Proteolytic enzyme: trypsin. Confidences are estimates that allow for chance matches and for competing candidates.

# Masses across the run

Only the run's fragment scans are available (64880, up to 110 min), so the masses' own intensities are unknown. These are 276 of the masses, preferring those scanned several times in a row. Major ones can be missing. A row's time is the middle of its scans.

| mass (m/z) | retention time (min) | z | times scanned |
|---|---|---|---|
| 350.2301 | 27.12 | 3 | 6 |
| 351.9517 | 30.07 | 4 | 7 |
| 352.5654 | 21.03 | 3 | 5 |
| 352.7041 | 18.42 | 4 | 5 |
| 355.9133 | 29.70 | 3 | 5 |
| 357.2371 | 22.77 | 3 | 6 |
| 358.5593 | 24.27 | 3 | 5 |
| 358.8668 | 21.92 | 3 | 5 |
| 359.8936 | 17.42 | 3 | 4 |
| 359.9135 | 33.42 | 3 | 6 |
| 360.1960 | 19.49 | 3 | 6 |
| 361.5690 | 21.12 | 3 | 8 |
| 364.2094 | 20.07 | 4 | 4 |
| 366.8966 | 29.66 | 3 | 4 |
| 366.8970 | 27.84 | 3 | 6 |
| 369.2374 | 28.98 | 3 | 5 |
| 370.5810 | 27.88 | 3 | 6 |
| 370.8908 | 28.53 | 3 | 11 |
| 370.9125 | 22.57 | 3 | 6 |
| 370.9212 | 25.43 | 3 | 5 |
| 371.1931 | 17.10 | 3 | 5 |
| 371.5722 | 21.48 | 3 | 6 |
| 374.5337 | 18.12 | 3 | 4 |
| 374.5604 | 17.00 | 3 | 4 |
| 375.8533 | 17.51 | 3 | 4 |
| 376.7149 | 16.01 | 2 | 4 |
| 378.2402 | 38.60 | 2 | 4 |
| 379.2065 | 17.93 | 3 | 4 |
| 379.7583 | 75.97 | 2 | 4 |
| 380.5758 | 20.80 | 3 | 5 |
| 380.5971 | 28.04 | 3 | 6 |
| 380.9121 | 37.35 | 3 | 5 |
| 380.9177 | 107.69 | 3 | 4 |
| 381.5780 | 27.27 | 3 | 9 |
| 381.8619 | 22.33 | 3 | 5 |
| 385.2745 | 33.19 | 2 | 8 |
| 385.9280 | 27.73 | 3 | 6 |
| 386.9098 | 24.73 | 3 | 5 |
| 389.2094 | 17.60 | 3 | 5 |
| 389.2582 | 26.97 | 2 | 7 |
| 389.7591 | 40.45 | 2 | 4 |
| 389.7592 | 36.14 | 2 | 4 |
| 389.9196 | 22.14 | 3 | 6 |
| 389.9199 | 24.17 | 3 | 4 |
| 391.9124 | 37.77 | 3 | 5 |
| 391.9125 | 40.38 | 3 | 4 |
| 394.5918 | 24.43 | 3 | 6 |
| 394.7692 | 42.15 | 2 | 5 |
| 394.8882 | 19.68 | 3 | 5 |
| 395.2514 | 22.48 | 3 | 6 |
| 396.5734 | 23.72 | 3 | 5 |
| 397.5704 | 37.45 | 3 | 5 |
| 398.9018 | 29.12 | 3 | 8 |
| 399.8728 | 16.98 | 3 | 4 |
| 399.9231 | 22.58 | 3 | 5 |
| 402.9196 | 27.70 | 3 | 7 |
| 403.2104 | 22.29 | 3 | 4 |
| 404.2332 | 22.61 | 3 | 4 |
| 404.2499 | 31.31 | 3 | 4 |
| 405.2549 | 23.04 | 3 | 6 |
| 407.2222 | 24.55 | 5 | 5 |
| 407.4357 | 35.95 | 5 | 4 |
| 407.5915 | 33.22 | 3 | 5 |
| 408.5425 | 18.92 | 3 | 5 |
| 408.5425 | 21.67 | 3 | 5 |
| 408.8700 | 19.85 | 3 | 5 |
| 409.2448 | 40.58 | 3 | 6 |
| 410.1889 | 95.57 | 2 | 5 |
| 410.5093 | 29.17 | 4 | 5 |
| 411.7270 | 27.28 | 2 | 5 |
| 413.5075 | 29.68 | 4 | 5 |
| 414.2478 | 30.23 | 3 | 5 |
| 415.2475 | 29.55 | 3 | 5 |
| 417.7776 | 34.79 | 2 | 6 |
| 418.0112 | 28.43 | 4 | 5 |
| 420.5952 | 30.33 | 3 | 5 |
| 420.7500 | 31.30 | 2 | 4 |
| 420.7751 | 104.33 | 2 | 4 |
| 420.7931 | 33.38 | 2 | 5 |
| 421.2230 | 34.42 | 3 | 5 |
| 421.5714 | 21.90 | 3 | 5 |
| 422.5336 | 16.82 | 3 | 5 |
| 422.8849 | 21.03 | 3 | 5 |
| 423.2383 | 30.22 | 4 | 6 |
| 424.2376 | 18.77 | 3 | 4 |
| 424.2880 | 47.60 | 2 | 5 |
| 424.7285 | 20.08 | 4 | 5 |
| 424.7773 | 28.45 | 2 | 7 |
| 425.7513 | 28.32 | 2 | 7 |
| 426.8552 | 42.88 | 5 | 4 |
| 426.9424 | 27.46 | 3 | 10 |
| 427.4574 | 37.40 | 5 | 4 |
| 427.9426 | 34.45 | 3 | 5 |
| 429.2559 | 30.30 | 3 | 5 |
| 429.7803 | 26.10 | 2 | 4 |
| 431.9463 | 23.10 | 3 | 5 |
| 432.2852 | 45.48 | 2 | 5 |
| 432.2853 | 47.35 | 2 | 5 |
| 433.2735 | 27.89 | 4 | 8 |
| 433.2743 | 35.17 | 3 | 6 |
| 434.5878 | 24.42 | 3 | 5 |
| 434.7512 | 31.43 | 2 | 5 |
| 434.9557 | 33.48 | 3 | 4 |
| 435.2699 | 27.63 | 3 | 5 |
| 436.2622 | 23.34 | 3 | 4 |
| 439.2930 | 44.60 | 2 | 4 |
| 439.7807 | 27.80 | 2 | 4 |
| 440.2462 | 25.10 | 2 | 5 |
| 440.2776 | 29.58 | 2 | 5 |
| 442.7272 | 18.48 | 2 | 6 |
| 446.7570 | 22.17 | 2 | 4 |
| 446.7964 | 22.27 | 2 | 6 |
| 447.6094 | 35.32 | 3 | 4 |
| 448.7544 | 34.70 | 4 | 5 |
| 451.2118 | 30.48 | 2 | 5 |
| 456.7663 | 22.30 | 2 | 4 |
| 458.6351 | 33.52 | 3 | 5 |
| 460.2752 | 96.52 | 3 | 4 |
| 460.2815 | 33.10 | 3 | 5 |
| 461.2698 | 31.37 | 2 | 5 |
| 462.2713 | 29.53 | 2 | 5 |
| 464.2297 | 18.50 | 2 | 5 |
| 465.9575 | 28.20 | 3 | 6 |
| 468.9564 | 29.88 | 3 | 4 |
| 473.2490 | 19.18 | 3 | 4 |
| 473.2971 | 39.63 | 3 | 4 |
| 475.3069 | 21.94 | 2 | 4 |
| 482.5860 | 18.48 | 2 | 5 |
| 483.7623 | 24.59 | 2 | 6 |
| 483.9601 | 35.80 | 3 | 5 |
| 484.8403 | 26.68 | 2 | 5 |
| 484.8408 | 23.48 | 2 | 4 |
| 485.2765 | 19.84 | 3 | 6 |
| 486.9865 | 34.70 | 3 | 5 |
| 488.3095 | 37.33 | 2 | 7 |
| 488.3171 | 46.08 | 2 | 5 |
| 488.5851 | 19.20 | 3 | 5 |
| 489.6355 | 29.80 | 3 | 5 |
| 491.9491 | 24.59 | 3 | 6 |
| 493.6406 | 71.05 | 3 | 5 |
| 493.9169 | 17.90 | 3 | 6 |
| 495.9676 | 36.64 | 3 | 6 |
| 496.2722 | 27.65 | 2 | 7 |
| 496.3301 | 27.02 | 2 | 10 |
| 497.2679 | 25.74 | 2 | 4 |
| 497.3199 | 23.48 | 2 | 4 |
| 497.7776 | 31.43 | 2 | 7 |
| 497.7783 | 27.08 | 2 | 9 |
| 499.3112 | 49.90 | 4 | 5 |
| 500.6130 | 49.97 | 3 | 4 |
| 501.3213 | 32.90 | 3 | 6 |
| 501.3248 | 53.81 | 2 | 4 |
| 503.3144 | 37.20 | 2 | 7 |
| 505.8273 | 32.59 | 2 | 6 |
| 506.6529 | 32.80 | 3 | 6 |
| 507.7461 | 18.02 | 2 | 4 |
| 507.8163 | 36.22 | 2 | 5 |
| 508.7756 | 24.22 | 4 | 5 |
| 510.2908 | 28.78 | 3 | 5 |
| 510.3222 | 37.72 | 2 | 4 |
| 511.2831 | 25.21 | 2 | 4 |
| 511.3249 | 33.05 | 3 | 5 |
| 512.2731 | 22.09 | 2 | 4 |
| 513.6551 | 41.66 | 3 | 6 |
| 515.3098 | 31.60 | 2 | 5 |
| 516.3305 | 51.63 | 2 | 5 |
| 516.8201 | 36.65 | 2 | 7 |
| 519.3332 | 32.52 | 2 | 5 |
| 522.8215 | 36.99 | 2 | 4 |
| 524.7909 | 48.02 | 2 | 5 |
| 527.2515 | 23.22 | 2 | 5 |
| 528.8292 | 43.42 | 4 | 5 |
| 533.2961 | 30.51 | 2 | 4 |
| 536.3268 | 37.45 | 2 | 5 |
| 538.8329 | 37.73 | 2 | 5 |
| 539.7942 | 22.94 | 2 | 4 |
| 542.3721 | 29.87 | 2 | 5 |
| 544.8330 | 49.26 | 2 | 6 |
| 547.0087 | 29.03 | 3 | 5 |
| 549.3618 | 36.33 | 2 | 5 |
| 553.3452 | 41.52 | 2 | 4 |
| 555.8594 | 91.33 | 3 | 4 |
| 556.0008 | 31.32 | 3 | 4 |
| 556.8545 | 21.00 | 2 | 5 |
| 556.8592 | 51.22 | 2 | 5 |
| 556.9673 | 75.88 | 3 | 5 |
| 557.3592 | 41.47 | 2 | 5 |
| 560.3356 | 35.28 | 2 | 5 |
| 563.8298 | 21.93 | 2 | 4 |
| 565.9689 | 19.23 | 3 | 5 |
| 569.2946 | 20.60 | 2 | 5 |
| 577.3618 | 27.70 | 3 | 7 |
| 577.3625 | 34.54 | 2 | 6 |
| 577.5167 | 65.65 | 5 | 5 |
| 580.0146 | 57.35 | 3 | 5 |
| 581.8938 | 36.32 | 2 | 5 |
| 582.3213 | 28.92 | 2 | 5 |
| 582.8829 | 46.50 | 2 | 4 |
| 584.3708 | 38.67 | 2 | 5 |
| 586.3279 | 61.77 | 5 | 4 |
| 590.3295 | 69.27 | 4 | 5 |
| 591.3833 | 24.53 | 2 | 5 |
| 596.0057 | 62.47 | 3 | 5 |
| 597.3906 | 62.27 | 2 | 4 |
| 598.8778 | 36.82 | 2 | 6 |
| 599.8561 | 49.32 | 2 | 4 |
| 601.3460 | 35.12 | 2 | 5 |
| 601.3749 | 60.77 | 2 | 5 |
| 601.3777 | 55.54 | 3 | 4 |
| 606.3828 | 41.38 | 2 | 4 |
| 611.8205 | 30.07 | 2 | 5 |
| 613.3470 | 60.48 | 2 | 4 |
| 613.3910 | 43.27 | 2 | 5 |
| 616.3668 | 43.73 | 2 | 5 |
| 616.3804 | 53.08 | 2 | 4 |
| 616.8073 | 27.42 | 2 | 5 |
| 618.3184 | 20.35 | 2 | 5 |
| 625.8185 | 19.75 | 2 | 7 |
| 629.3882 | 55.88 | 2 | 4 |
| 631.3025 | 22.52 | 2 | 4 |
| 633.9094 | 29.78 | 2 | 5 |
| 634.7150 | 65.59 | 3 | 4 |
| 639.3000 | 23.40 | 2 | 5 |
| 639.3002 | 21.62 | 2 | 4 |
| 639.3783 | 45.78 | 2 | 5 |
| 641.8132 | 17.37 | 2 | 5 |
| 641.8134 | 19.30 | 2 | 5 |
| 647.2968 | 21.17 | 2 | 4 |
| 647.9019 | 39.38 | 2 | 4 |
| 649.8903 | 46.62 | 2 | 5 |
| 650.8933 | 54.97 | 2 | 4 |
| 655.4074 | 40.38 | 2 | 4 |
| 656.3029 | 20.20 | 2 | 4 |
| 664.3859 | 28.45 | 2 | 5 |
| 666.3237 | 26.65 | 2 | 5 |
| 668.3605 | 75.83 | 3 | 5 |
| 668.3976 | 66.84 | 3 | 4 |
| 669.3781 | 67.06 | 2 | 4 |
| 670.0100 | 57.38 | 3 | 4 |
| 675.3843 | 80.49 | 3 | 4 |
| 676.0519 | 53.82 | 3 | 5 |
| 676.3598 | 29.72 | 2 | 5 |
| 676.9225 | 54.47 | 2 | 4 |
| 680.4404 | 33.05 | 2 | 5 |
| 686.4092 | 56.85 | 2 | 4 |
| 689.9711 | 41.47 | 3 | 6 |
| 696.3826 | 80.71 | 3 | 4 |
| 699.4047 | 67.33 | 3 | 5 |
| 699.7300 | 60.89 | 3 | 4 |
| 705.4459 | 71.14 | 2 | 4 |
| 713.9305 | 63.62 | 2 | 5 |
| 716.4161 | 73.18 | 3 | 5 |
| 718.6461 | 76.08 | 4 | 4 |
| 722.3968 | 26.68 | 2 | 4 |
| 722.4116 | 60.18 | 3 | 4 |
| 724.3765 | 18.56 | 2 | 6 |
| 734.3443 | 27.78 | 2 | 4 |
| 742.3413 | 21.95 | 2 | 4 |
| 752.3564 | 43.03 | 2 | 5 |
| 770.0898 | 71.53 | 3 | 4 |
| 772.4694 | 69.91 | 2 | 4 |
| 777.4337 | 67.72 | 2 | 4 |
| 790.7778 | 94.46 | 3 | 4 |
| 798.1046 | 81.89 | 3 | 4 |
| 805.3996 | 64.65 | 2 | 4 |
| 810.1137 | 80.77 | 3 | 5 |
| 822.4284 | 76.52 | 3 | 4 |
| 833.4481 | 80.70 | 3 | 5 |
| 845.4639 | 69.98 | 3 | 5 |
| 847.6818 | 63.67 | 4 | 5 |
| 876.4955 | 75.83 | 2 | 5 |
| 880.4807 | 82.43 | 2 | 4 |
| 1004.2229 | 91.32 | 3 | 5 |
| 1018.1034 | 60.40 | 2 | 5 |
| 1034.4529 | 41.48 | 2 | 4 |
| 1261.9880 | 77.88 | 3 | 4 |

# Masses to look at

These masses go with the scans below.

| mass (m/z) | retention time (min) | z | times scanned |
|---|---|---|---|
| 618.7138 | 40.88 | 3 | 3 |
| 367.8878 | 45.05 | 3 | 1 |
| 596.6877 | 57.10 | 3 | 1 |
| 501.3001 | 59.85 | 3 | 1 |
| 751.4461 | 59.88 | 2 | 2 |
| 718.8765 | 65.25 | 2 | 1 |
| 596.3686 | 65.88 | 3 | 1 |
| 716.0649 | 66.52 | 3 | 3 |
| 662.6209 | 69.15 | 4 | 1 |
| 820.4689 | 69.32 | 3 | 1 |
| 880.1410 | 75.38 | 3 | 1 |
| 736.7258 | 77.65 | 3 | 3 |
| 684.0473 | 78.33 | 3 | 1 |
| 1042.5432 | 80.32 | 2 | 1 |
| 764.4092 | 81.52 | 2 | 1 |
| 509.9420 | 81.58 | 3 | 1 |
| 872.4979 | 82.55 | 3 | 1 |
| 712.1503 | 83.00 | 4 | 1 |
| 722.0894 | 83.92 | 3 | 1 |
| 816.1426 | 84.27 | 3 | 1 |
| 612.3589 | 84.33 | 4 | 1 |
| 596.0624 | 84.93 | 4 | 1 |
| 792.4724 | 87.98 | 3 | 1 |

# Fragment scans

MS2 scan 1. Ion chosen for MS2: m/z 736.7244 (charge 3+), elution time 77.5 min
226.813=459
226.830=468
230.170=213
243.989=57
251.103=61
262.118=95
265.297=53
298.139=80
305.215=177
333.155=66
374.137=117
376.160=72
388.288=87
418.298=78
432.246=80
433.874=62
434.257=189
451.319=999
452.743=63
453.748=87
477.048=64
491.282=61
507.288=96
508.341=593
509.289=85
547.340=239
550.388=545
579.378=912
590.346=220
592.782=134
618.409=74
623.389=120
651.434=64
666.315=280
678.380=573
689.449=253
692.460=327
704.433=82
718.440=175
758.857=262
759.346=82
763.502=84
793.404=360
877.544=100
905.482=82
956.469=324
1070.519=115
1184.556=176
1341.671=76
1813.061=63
Proposed sequence: [TMTpro]-ELMN[Deamidated]YNNFNAIAGK[TMTpro] (0.99)
Peaks accounted for:
y1: 451.319
y3: 579.378
y2: 508.341
b3: 678.380
b4: 793.404
y4: 692.460
b5: 956.469
b2: 547.340
b1: 434.257
whole tag: 305.215
b7: 1184.556
b6: 1070.519
y6: 877.544
NF internal: 262.118
y5: 763.502
NNF internal: 376.160
FNA internal: 333.155

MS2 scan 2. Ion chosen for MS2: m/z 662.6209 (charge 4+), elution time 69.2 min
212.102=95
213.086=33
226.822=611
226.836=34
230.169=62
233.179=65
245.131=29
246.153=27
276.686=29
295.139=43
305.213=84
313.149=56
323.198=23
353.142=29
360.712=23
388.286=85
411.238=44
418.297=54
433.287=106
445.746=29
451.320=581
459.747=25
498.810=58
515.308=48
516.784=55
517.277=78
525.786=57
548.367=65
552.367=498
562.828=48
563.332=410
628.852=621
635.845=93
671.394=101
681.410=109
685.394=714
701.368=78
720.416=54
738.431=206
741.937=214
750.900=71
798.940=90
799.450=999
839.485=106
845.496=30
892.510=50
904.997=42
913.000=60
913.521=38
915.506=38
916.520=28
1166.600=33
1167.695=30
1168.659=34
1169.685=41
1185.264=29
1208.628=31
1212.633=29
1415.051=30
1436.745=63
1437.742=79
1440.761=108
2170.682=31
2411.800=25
Proposed sequence: [TMTpro]-QK[TMTpro]MEMLIDPNTGETK[TMTpro] (0.99)
Peaks accounted for:
b8²⁺: 799.450
b6²⁺: 685.394
b5²⁺: 628.852
y1: 451.320
y2: 552.367
b4²⁺: 563.332
b7²⁺: 741.937
y4: 738.431
y3: 681.410
b2²⁺: 433.287
y5: 839.485
PN internal: 212.102
whole tag: 305.213
y7-NH3²⁺: 517.277
b3²⁺: 498.810
y7²⁺: 525.786
PNT internal: 313.149
y7-H2O²⁺: 516.784
y4-H2O: 720.416
y5-H2O²⁺: 411.238
PNT-H2O internal: 295.139
b10²⁺: 904.997
DP internal: 213.086
ML internal: 245.131
y2²⁺: 276.686
y4-H2O²⁺: 360.712

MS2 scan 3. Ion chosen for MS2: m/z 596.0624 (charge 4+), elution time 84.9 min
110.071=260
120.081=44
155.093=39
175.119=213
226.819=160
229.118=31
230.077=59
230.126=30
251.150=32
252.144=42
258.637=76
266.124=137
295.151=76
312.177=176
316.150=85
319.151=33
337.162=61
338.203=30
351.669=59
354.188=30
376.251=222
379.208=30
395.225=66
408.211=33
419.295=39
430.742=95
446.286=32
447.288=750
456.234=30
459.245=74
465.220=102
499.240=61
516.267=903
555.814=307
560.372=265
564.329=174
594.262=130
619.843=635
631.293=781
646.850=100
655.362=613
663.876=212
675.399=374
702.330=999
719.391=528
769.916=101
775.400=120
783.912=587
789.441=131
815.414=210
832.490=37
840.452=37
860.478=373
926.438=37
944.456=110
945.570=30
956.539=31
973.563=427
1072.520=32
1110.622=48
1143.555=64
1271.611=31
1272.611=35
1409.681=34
Proposed sequence: [TMTpro]-AAIDNAIHQAQELAN[Deamidated]GFHR (0.99)
Peaks accounted for:
y6: 702.330
y4: 516.267
y5: 631.293
b2: 447.288
b9²⁺: 619.843
b10²⁺: 655.362
b12²⁺: 783.912
b11²⁺: 719.391
b7: 973.563
b4: 675.399
b6: 860.478
b8²⁺: 555.814
b3: 560.372
imm H: 110.071
b1: 376.251
y1: 175.119
y7: 815.414
y2: 312.177
HQ internal: 266.124
b5: 789.441
b12-NH3²⁺: 775.400
y8: 944.456
HQAQ internal: 465.220
b10-NH3²⁺: 646.850
y5²⁺: 316.150
y2-NH3: 295.151
y4²⁺: 258.637
y3: 459.245
y10: 1143.555
HQA internal: 337.162
y4-NH3: 499.240
DN internal: 230.077
y6²⁺: 351.669
b8: 1110.622
imm F: 120.081
a2: 419.295
y8-H2O: 926.438
b13²⁺: 840.452
y11 isotope: 1272.611
y7²⁺: 408.211
IH internal: 251.150
y9: 1072.520
b7-NH3: 956.539
y11: 1271.611
ID internal: 229.118
IHQ internal: 379.208
a7: 945.570
y3²⁺: 230.126

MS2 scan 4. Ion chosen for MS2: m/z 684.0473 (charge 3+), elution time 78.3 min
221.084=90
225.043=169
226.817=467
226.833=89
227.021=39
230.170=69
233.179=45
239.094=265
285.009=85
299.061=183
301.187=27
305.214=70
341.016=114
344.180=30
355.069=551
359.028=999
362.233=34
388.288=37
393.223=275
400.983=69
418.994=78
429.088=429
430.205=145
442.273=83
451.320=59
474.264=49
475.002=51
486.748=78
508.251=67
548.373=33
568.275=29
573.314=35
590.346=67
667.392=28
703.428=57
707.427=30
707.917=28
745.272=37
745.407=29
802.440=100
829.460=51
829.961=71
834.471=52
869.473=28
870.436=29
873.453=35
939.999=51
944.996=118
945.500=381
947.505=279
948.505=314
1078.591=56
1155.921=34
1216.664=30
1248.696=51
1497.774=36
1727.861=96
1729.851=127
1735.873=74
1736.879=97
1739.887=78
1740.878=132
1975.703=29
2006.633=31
Proposed sequence: [TMTpro]-GEVLMFK[TMTpro]EDFAR (0.90)
Peaks accounted for:
y3: 393.223
b9²⁺ isotope: 829.961
whole tag: 305.214
y4: 508.251
b3: 590.346
b4: 703.428
b5: 834.471
b9²⁺: 829.460
b1: 362.233
y7: 1216.664
b7²⁺: 707.427

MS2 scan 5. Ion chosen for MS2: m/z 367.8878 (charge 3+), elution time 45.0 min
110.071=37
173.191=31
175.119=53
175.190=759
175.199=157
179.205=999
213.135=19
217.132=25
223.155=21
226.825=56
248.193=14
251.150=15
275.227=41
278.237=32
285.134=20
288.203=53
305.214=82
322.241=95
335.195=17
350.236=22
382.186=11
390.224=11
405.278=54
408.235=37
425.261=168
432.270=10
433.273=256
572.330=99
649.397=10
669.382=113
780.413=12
Proposed sequence: [TMTpro]-GAMLLHR (0.80); else none of these (0.20)
Peaks accounted for:
b2: 433.273
y3: 425.261
y5: 669.382
whole tag: 305.214
a2: 405.278
y1: 175.119
y3-NH3: 408.235
imm H: 110.071
y3²⁺: 213.135
y5²⁺: 335.195

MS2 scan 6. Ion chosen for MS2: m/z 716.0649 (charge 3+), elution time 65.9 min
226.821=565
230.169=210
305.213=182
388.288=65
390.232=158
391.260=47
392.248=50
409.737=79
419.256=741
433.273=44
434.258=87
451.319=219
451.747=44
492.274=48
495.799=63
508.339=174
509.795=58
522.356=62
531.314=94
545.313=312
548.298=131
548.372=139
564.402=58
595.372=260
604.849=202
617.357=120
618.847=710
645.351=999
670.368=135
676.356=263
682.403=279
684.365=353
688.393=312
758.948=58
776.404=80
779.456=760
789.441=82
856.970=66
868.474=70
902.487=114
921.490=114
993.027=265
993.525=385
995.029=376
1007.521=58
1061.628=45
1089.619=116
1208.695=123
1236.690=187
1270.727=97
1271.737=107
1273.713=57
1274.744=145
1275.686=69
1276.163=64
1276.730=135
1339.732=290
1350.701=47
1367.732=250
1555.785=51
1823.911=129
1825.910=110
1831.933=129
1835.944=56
Proposed sequence: [TMTpro]-ELRDTVAFMPSSGK[TMTpro] (0.99)
Peaks accounted for:
y5: 779.456
b8²⁺: 618.847
b9²⁺: 684.365
b7²⁺: 545.313
a9: 1339.732
y4: 682.403
y3: 595.372
b9: 1367.732
y1: 451.319
b8: 1236.690
whole tag: 305.213
y2: 508.339
y5²⁺: 390.232
a8: 1208.695
b7: 1089.619
b5-NH3: 902.487
b1: 434.258
b11²⁺: 776.404
b4²⁺: 409.737
y13²⁺: 856.970
b6²⁺: 509.795
b9-NH3: 1350.701
a7: 1061.628
b5-NH3²⁺: 451.747

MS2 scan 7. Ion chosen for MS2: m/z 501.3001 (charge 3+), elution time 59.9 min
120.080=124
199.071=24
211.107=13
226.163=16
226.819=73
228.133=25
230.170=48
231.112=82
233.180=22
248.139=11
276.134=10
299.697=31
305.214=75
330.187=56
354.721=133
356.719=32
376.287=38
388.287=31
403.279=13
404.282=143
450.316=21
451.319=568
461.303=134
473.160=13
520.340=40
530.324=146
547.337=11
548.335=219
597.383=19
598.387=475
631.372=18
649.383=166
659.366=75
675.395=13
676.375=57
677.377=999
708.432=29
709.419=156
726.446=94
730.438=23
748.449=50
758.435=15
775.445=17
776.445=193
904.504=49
Proposed sequence: [TMTpro]-VGSEVQFK[TMTpro] (0.99)
Peaks accounted for:
b4: 677.377
y1: 451.319
y2: 598.387
b3: 548.335
b5: 776.445
a4: 649.383
y3-NH3: 709.419
b3-H2O: 530.324
b1: 404.282
b2: 461.303
imm F: 120.080
y3: 726.446
whole tag: 305.214
b4-H2O: 659.366
a5: 748.449
b6: 904.504
a3: 520.340
a1: 376.287
y2²⁺: 299.697
y3-H2O: 708.432
VQ internal: 228.133
y1²⁺: 226.163
b5-H2O: 758.435
QF-CO internal: 248.139
QF internal: 276.134

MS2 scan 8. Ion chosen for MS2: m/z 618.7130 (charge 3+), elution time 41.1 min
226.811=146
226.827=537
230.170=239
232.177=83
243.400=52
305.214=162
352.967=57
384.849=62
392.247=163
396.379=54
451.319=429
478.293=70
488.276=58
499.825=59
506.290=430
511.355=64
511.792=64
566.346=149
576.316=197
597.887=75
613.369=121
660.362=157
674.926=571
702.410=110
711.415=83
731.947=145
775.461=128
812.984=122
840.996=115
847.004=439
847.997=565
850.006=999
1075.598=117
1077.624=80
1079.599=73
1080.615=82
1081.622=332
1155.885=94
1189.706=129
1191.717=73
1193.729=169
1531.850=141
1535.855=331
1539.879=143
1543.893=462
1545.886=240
Proposed sequence: [TMTpro]-SNPGPVK[TMTpro]DK[TMTpro] (0.99)
Peaks accounted for:
y7²⁺: 674.926
b2: 506.290
y1: 451.319
b1: 392.247
whole tag: 305.214
b4: 660.362
y2: 566.346
y8²⁺: 731.947
b8²⁺: 702.410
y5²⁺: 597.887
a2: 478.293
y3²⁺: 499.825
b2-H2O: 488.276

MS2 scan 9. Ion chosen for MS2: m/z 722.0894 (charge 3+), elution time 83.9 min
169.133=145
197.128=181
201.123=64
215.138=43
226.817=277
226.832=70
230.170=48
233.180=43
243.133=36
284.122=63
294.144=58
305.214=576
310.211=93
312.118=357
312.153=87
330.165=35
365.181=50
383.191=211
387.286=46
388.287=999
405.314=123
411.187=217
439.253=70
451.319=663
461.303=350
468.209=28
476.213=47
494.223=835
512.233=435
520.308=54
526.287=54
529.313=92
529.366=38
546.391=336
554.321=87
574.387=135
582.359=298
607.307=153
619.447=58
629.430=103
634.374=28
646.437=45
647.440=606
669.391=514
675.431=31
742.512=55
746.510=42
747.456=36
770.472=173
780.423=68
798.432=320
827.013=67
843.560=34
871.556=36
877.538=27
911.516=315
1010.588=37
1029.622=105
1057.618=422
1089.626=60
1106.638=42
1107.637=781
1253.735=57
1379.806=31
Proposed sequence: unassigned

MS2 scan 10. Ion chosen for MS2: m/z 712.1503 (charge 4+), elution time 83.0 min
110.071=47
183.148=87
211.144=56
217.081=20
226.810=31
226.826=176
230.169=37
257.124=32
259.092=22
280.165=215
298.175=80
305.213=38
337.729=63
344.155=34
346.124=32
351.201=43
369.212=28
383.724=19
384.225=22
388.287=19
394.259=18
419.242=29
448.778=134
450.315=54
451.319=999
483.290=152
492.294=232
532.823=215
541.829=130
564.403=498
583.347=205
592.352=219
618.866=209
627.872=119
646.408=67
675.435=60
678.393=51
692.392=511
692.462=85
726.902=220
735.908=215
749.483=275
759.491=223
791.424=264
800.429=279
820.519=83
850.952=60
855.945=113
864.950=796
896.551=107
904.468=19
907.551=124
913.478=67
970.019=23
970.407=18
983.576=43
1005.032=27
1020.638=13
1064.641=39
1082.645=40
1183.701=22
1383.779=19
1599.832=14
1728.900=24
Proposed sequence: [TMTpro]-LDLLHSVTAESEEPLSAGQIK[TMTpro] (0.99)
Peaks accounted for:
y1: 451.319
b13²⁺: 864.950
b10²⁺: 692.392
y2: 564.403
b12²⁺: 800.429
y4: 749.483
b12-H2O²⁺: 791.424
b6²⁺: 492.294
b4: 759.491
b11-H2O²⁺: 726.902
b8²⁺: 592.352
b7-H2O²⁺: 532.823
PLS-H2O internal: 280.165
b11²⁺: 735.908
b9-H2O²⁺: 618.866
b8-H2O²⁺: 583.347
b6-H2O²⁺: 483.290
b5²⁺: 448.778
b7²⁺: 541.829
y6: 907.551
b9²⁺: 627.872
b13-H2O²⁺: 855.945
b5: 896.551
PL-CO internal: 183.148
y3: 692.462
y5: 820.519
PLS internal: 298.175
b14²⁺: 913.478
b3: 646.408
y3-NH3: 675.435
PL internal: 211.144
imm H: 110.071
b6: 983.576
b7: 1082.645
b7-H2O: 1064.641
whole tag: 305.213
SAGQ internal: 344.155
AGQ internal: 257.124
ESE internal: 346.124
PLSA internal: 369.212
b13: 1728.900
b15²⁺: 970.019
EE internal: 259.092
b8: 1183.701
ES internal: 217.081
b14-H2O²⁺: 904.468
b10: 1383.779
y7: 1020.638

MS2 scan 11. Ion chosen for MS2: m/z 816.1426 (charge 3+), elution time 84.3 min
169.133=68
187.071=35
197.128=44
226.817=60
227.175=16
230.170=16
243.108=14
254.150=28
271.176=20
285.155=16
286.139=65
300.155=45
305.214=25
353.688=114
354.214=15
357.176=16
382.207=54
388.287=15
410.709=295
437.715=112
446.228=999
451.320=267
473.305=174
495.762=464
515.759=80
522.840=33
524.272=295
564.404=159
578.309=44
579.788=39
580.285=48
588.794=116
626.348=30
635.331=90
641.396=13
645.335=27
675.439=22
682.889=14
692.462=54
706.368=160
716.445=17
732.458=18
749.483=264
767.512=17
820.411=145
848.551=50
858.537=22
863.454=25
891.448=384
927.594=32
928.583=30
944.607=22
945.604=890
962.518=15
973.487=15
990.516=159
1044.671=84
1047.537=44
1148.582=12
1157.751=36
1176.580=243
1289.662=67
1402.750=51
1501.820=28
Proposed sequence: [TMTpro]-DASGANAVGEILVPVGQLK[TMTpro] (0.99)
Peaks accounted for:
y6: 945.604
b7: 891.448
y1: 451.320
y4: 749.483
b10: 1176.580
y6²⁺: 473.305
b5: 706.368
b8: 990.516
y2: 564.404
b6: 820.411
b4: 635.331
y7: 1044.671
VP-CO internal: 169.133
b11: 1289.662
VGE internal: 286.139
PVGQ internal: 382.207
y3: 692.462
b12: 1402.750
y5: 848.551
GEI internal: 300.155
b9: 1047.537
VP internal: 197.128
b3: 578.309
y8: 1157.751
GE internal: 187.071
y7²⁺: 522.840
y6-NH3: 928.583
b13: 1501.820
PVG internal: 254.150
whole tag: 305.214
a7: 863.454
y3-NH3: 675.439
y4-NH3: 732.458
NAV internal: 285.155
IL internal: 227.175
AVGE internal: 357.176
a8: 962.518
b8-NH3: 973.487
GAN internal: 243.108
a10: 1148.582

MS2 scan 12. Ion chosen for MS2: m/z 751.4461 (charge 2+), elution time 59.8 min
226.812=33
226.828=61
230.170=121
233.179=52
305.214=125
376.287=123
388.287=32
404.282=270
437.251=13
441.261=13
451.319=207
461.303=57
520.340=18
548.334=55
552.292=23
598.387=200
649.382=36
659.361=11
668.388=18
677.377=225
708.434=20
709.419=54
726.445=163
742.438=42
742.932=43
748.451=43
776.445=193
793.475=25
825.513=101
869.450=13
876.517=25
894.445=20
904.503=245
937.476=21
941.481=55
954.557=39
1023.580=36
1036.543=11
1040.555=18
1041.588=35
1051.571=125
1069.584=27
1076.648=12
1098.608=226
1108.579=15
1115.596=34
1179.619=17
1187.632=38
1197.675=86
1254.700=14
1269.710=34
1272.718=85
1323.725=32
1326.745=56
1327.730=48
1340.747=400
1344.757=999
The same neutral mass as scan 7, at another charge and at about the same time. The peaks in common include that scan's b2, b3, b4, b5, b6, y1, y2 and y3.
Proposed sequence: [TMTpro]-VGSEVQFK[TMTpro] (0.99)
Peaks accounted for:
b1: 404.282
b6: 904.503
y7: 1098.608
b4: 677.377
y1: 451.319
y2: 598.387
b5: 776.445
y3: 726.445
b7: 1051.571
whole tag: 305.214
a1: 376.287
y4: 825.513
b2: 461.303
b3: 548.334
y3-NH3: 709.419
prec-NH3²⁺: 742.932
a5: 748.451
prec-H2O²⁺: 742.438
y5: 954.557
a4: 649.382
y6-H2O: 1023.580
y6: 1041.588
y3-H2O: 708.434
a3: 520.340
b4-H2O: 659.361

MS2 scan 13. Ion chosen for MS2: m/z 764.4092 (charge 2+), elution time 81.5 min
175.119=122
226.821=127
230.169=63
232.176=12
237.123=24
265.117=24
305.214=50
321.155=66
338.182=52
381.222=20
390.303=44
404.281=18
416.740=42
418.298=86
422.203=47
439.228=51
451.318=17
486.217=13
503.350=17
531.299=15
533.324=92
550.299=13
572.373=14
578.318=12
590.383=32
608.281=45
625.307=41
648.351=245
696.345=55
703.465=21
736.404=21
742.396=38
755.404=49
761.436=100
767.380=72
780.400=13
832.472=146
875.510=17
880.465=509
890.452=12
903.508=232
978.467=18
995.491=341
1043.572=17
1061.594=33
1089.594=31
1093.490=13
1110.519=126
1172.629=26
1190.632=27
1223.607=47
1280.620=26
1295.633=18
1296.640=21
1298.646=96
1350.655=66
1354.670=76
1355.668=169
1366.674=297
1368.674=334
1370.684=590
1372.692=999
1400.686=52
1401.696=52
Proposed sequence: [TMTpro]-LDDIAAWTYR (0.99)
Peaks accounted for:
y7: 880.465
y8: 995.491
b3: 648.351
b6: 903.508
b5: 832.472
y9: 1110.519
y1: 175.119
b4: 761.436
b2: 533.324
b1: 418.298
y6: 767.380
y2-NH3: 321.155
y5: 696.345
y2: 338.182
y3: 439.228
whole tag: 305.214
prec-H2O²⁺: 755.404
y3-NH3: 422.203
y4-NH3: 608.281
a1: 390.303
y4: 625.307
a7: 1061.594
b7: 1089.594
b8: 1190.632
b8-H2O: 1172.629
TY internal: 265.117
TY-CO internal: 237.123
y8-NH3: 978.467
a6: 875.510
y9-NH3: 1093.490

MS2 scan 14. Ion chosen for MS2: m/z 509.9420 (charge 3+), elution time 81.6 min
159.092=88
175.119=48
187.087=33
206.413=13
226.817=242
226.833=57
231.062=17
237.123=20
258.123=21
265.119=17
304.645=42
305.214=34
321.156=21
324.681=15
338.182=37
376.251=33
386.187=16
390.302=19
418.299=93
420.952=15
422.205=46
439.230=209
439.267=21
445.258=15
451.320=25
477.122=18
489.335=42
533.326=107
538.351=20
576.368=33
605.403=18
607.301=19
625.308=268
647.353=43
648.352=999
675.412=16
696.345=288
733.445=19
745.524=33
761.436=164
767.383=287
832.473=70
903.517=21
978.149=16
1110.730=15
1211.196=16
The same neutral mass as scan 13, in a different charge state and at about the same time. Recurring here: scan 13's b5, b6, y1, y2, y3, y4, y5 and y6.
Proposed sequence: [TMTpro]-LDDIAAWTYR (0.99)
Peaks accounted for:
b3: 648.352
y5: 696.345
y6: 767.383
y4: 625.308
y3: 439.230
b4: 761.436
b2: 533.326
b1: 418.299
imm W: 159.092
b5: 832.473
y1: 175.119
y3-NH3: 422.205
y4-NH3²⁺: 304.645
y2: 338.182
whole tag: 305.214
b6: 903.517
AW internal: 258.123
y2-NH3: 321.156
TY-CO internal: 237.123
a4: 733.445
a1: 390.302
y4-H2O: 607.301
TY internal: 265.119
DD internal: 231.062

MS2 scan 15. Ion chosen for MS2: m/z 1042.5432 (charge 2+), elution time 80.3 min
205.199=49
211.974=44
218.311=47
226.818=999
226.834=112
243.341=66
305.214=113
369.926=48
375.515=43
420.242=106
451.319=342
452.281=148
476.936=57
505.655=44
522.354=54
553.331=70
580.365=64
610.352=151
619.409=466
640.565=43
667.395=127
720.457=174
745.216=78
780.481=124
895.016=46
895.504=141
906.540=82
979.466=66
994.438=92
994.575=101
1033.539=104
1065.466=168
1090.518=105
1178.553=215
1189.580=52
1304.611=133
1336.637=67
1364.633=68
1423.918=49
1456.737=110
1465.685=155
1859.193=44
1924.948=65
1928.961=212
Proposed sequence: [TMTpro]-FTGW[Oxidation]YDVDLSEK[TMTpro] (0.70); else none of these (0.30)
Peaks accounted for:
y1: 451.319
b3: 610.352
b1: 452.281
y5: 895.504
b8: 1304.611
y3: 667.395
y4: 780.481
whole tag: 305.214
y9-H2O: 1456.737
b6: 1090.518
prec-H2O²⁺: 1033.539
y6: 994.575
b2: 553.331
y2: 580.365
b7: 1189.580

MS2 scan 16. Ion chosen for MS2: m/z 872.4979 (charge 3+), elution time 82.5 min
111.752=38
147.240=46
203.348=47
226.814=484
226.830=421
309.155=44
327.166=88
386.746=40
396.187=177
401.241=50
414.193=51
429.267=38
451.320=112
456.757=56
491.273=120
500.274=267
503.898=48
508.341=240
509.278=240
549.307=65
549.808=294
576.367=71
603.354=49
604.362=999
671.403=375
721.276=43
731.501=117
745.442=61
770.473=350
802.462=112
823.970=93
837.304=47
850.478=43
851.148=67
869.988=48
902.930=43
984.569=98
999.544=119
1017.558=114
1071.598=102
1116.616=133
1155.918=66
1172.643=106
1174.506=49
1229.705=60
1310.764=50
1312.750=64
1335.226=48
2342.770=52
Proposed sequence: [TMTpro]-DAIPTQSVLTITSN[Deamidated]VVYGK[TMTpro] (0.95)
Peaks accounted for:
b3: 604.362
y3: 671.403
y4: 770.473
y2: 508.341
b8: 1116.616
b2: 491.273
b7-H2O: 999.544
b7: 1017.558
y1: 451.320
b5: 802.462
y8: 1172.643
y7: 1071.598
y6: 984.569
PTQ internal: 327.166
a3: 576.367
b10-H2O: 1312.750
b9: 1229.705
SVLT internal: 401.241
PTQ-H2O internal: 309.155
LTIT internal: 429.267

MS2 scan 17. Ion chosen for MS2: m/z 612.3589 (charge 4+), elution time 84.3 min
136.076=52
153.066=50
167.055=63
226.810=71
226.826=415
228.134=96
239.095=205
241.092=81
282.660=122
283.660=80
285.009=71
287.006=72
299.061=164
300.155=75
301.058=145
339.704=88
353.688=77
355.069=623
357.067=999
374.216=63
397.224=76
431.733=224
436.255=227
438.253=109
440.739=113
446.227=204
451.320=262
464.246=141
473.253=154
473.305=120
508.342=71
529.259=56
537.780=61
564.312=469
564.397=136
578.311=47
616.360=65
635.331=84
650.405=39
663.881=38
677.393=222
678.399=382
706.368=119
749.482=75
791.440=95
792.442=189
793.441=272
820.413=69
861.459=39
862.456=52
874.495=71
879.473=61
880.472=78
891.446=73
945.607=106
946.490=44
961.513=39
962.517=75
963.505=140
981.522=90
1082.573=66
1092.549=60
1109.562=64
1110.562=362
The same neutral mass as scan 11, at another charge and at about the same time. Shared peaks include that scan's b5, b6, b7, y1, y2, y4, y6 and y6²⁺.
Proposed sequence: [TMTpro]-DASGANAVGEILVPVGQLK[TMTpro] (0.90)
Peaks accounted for:
y1: 451.320
y2: 564.397
y6²⁺: 473.305
b5: 706.368
y6: 945.607
b4: 635.331
y4: 749.482
b7: 891.446
b6: 820.413
b3: 578.311

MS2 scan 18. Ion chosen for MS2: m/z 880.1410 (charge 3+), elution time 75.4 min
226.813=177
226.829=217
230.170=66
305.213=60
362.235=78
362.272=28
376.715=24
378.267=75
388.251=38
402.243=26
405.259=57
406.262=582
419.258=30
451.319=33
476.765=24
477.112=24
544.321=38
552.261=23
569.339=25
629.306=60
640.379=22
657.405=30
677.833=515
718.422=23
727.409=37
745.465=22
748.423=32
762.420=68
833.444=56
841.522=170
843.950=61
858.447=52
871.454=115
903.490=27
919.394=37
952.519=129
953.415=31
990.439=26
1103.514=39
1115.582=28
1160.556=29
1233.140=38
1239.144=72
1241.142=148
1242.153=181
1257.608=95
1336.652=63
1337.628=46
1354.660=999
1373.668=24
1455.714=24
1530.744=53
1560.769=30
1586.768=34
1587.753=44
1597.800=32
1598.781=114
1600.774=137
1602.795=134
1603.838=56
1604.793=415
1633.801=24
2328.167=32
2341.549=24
Proposed sequence: [TMTpro]-NWIDK[TMTpro]EEYPQSAAID[Dehydrated]LR (0.35); else none of these (0.65)
Peaks accounted for:
y9: 952.519
b7²⁺: 762.420
b8²⁺: 843.950
whole tag: 305.213
b4: 833.444
y7: 727.409
b1: 419.258
y10: 1115.582
y13²⁺: 903.490
y5: 569.339
y9²⁺: 476.765
y12: 1373.668
b3: 718.422
y6: 640.379

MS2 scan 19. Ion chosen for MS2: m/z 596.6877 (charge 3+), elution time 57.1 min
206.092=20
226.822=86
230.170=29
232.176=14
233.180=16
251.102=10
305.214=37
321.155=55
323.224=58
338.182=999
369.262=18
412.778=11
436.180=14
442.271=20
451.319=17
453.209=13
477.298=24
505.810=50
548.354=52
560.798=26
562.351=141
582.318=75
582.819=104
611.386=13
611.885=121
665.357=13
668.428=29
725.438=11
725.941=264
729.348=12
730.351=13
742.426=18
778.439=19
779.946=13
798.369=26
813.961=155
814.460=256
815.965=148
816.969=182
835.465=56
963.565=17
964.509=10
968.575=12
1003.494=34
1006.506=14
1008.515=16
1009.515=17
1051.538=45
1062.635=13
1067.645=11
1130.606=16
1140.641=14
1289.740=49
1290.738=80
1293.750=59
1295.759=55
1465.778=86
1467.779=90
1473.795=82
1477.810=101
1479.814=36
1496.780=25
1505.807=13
Proposed sequence: [TMTpro]-K[TMTpro]SEGLVIDYR (0.99)
Peaks accounted for:
y2: 338.182
b8²⁺: 725.941
b5²⁺: 562.351
b6²⁺: 611.885
y7: 835.465
y2-NH3: 321.155
b4²⁺: 505.810
y9: 1051.538
whole tag: 305.214
b7²⁺: 668.428
b3²⁺: 477.298
y6: 778.439
b1²⁺: 369.262
y3-NH3: 436.180
y5: 665.357
y3: 453.209
b2²⁺: 412.778
y8: 964.509

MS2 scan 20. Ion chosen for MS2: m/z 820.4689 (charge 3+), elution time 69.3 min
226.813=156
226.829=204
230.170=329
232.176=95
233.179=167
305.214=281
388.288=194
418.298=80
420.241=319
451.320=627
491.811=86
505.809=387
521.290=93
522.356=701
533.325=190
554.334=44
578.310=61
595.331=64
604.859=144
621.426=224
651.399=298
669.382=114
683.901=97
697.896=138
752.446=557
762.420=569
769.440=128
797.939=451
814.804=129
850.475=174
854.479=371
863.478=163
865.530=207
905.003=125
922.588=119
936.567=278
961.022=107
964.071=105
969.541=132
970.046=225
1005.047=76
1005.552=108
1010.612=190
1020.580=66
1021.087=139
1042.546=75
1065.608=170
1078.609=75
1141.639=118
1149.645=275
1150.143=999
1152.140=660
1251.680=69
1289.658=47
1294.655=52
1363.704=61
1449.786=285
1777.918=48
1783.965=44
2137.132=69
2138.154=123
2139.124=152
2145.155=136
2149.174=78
Proposed sequence: [TMTpro]-DTGK[TMTpro]PTWEALTEAK[TMTpro] (0.99)
Peaks accounted for:
y2: 522.356
y1: 451.320
b8²⁺: 762.420
y4: 752.446
b9²⁺: 797.939
b4²⁺: 505.809
b10²⁺: 854.479
b1: 420.241
y3: 651.399
y10: 1449.786
whole tag: 305.214
y6: 936.567
y5: 865.530
b4: 1010.612
y7: 1065.608
b6²⁺: 604.859
y13²⁺ isotope: 1021.087
b7²⁺: 697.896
b11²⁺: 905.003
b13²⁺ isotope: 1005.552
b2: 521.290
b13²⁺: 1005.047
y8: 1251.680
y13²⁺: 1020.580
b3: 578.310
b5²⁺: 554.334

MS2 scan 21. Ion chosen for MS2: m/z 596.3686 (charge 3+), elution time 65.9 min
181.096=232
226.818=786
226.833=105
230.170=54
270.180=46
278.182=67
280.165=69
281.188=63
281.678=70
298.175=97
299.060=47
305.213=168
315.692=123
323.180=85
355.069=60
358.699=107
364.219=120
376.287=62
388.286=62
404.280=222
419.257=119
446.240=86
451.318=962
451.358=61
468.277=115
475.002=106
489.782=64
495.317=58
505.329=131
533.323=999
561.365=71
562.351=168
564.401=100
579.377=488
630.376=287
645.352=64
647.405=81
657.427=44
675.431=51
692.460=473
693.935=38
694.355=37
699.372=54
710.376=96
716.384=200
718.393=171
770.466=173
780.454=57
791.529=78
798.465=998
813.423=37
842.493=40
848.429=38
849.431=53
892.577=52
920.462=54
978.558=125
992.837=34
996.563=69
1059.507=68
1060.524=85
Proposed sequence: [TMTpro]-VEPPAPTVLQK[TMTpro] (0.99)
Peaks accounted for:
b2: 533.323
b5: 798.465
y1: 451.318
y2: 579.377
y3: 692.460
b3: 630.376
b1: 404.280
a5: 770.466
y2-NH3: 562.351
whole tag: 305.213
a2: 505.329
b7-H2O: 978.558
PTV internal: 298.175
y4: 791.529
y2-H2O: 561.365
y2-NH3²⁺: 281.678
b7: 996.563
PTV-H2O internal: 280.165
a1: 376.287
y6²⁺: 495.317
b5-H2O: 780.454
y5: 892.577
y3-NH3: 675.431

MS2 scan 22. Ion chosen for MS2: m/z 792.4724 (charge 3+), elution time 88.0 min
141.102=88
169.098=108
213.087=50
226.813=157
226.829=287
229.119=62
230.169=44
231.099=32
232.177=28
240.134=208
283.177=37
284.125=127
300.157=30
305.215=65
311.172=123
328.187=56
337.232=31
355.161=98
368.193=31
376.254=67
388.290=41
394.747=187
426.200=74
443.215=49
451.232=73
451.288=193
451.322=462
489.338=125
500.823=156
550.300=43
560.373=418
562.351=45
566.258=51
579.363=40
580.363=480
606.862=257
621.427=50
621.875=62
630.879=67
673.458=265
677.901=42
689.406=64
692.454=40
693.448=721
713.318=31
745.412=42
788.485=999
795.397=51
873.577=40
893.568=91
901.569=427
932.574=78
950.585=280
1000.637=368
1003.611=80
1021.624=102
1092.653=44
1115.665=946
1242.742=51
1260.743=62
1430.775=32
Proposed sequence: [TMTpro]-ALAIN[Deamidated]LVDPAAAGTVIEK[TMTpro] (0.99)
Peaks accounted for:
b5: 788.485
b8: 1115.665
y3: 693.448
y2: 580.363
y1: 451.322
b6: 901.569
b3: 560.373
b7: 1000.637
y6: 950.585
b4: 673.458
PAA internal: 240.134
DPA internal: 284.125
b2: 489.338
PAAA internal: 311.172
PA internal: 169.098
y7: 1021.624
DPAA internal: 355.161
y5: 893.568
PA-CO internal: 141.102
y7-H2O: 1003.611
y6-H2O: 932.574
y10²⁺: 630.879
b1: 376.254
whole tag: 305.215
IN[Deamidated] internal: 229.119
y10: 1260.743
y10-H2O²⁺: 621.875
N[Deamidated]LV internal: 328.187
y10-H2O: 1242.742
DP internal: 213.087
N[Deamidated]LVD internal: 443.215
y2-H2O: 562.351
y8: 1092.653
a6: 873.577
PAAAG internal: 368.193
AIN[Deamidated] internal: 300.157

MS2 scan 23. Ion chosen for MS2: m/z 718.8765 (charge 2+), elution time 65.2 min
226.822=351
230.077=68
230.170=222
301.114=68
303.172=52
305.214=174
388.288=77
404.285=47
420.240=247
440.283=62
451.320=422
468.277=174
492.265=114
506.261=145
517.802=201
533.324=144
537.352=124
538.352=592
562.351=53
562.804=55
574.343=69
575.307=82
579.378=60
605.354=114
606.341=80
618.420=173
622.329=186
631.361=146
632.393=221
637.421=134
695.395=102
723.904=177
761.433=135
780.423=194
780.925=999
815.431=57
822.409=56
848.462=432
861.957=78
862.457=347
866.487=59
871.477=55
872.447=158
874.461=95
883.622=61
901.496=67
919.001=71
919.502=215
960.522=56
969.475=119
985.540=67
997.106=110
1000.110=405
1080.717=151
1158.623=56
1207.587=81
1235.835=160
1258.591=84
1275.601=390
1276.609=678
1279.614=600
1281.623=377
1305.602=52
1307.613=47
Proposed sequence: [TMTpro]-YFAEGIYGGR (0.90)
Peaks accounted for:
y6: 622.329
b1: 468.277
whole tag: 305.214
b5: 872.447
y9: 969.475
b6: 985.540
a1: 440.283
b4: 815.431
y8: 822.409

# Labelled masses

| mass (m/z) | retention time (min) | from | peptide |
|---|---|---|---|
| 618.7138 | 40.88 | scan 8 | [TMTpro]-SNPGPVK[TMTpro]DK[TMTpro] |
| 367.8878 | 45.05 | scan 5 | [TMTpro]-GAMLLHR (uncertain) |
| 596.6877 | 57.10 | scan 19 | [TMTpro]-K[TMTpro]SEGLVIDYR |
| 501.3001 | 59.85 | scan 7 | [TMTpro]-VGSEVQFK[TMTpro] |
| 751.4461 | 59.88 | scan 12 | [TMTpro]-VGSEVQFK[TMTpro] |
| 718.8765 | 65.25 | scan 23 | [TMTpro]-YFAEGIYGGR |
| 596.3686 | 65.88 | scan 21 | [TMTpro]-VEPPAPTVLQK[TMTpro] |
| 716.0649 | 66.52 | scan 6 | [TMTpro]-ELRDTVAFMPSSGK[TMTpro] |
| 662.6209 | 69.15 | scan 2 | [TMTpro]-QK[TMTpro]MEMLIDPNTGETK[TMTpro] |
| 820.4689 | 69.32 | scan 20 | [TMTpro]-DTGK[TMTpro]PTWEALTEAK[TMTpro] |
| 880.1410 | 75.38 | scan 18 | [TMTpro]-NWIDK[TMTpro]EEYPQSAAID[Dehydrated]LR (only a guess) |
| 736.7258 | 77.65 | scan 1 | [TMTpro]-ELMN[Deamidated]YNNFNAIAGK[TMTpro] |
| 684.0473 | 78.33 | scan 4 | [TMTpro]-GEVLMFK[TMTpro]EDFAR |
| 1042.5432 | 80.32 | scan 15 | [TMTpro]-FTGW[Oxidation]YDVDLSEK[TMTpro] (uncertain) |
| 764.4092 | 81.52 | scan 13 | [TMTpro]-LDDIAAWTYR |
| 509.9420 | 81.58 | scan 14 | [TMTpro]-LDDIAAWTYR |
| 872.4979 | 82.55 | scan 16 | [TMTpro]-DAIPTQSVLTITSN[Deamidated]VVYGK[TMTpro] |
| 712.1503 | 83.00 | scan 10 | [TMTpro]-LDLLHSVTAESEEPLSAGQIK[TMTpro] |
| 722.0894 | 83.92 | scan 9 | unlabelled |
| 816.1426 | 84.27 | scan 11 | [TMTpro]-DASGANAVGEILVPVGQLK[TMTpro] |
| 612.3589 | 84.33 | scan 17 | [TMTpro]-DASGANAVGEILVPVGQLK[TMTpro] |
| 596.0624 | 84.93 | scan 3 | [TMTpro]-AAIDNAIHQAQELAN[Deamidated]GFHR |
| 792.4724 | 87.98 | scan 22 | [TMTpro]-ALAIN[Deamidated]LVDPAAAGTVIEK[TMTpro] |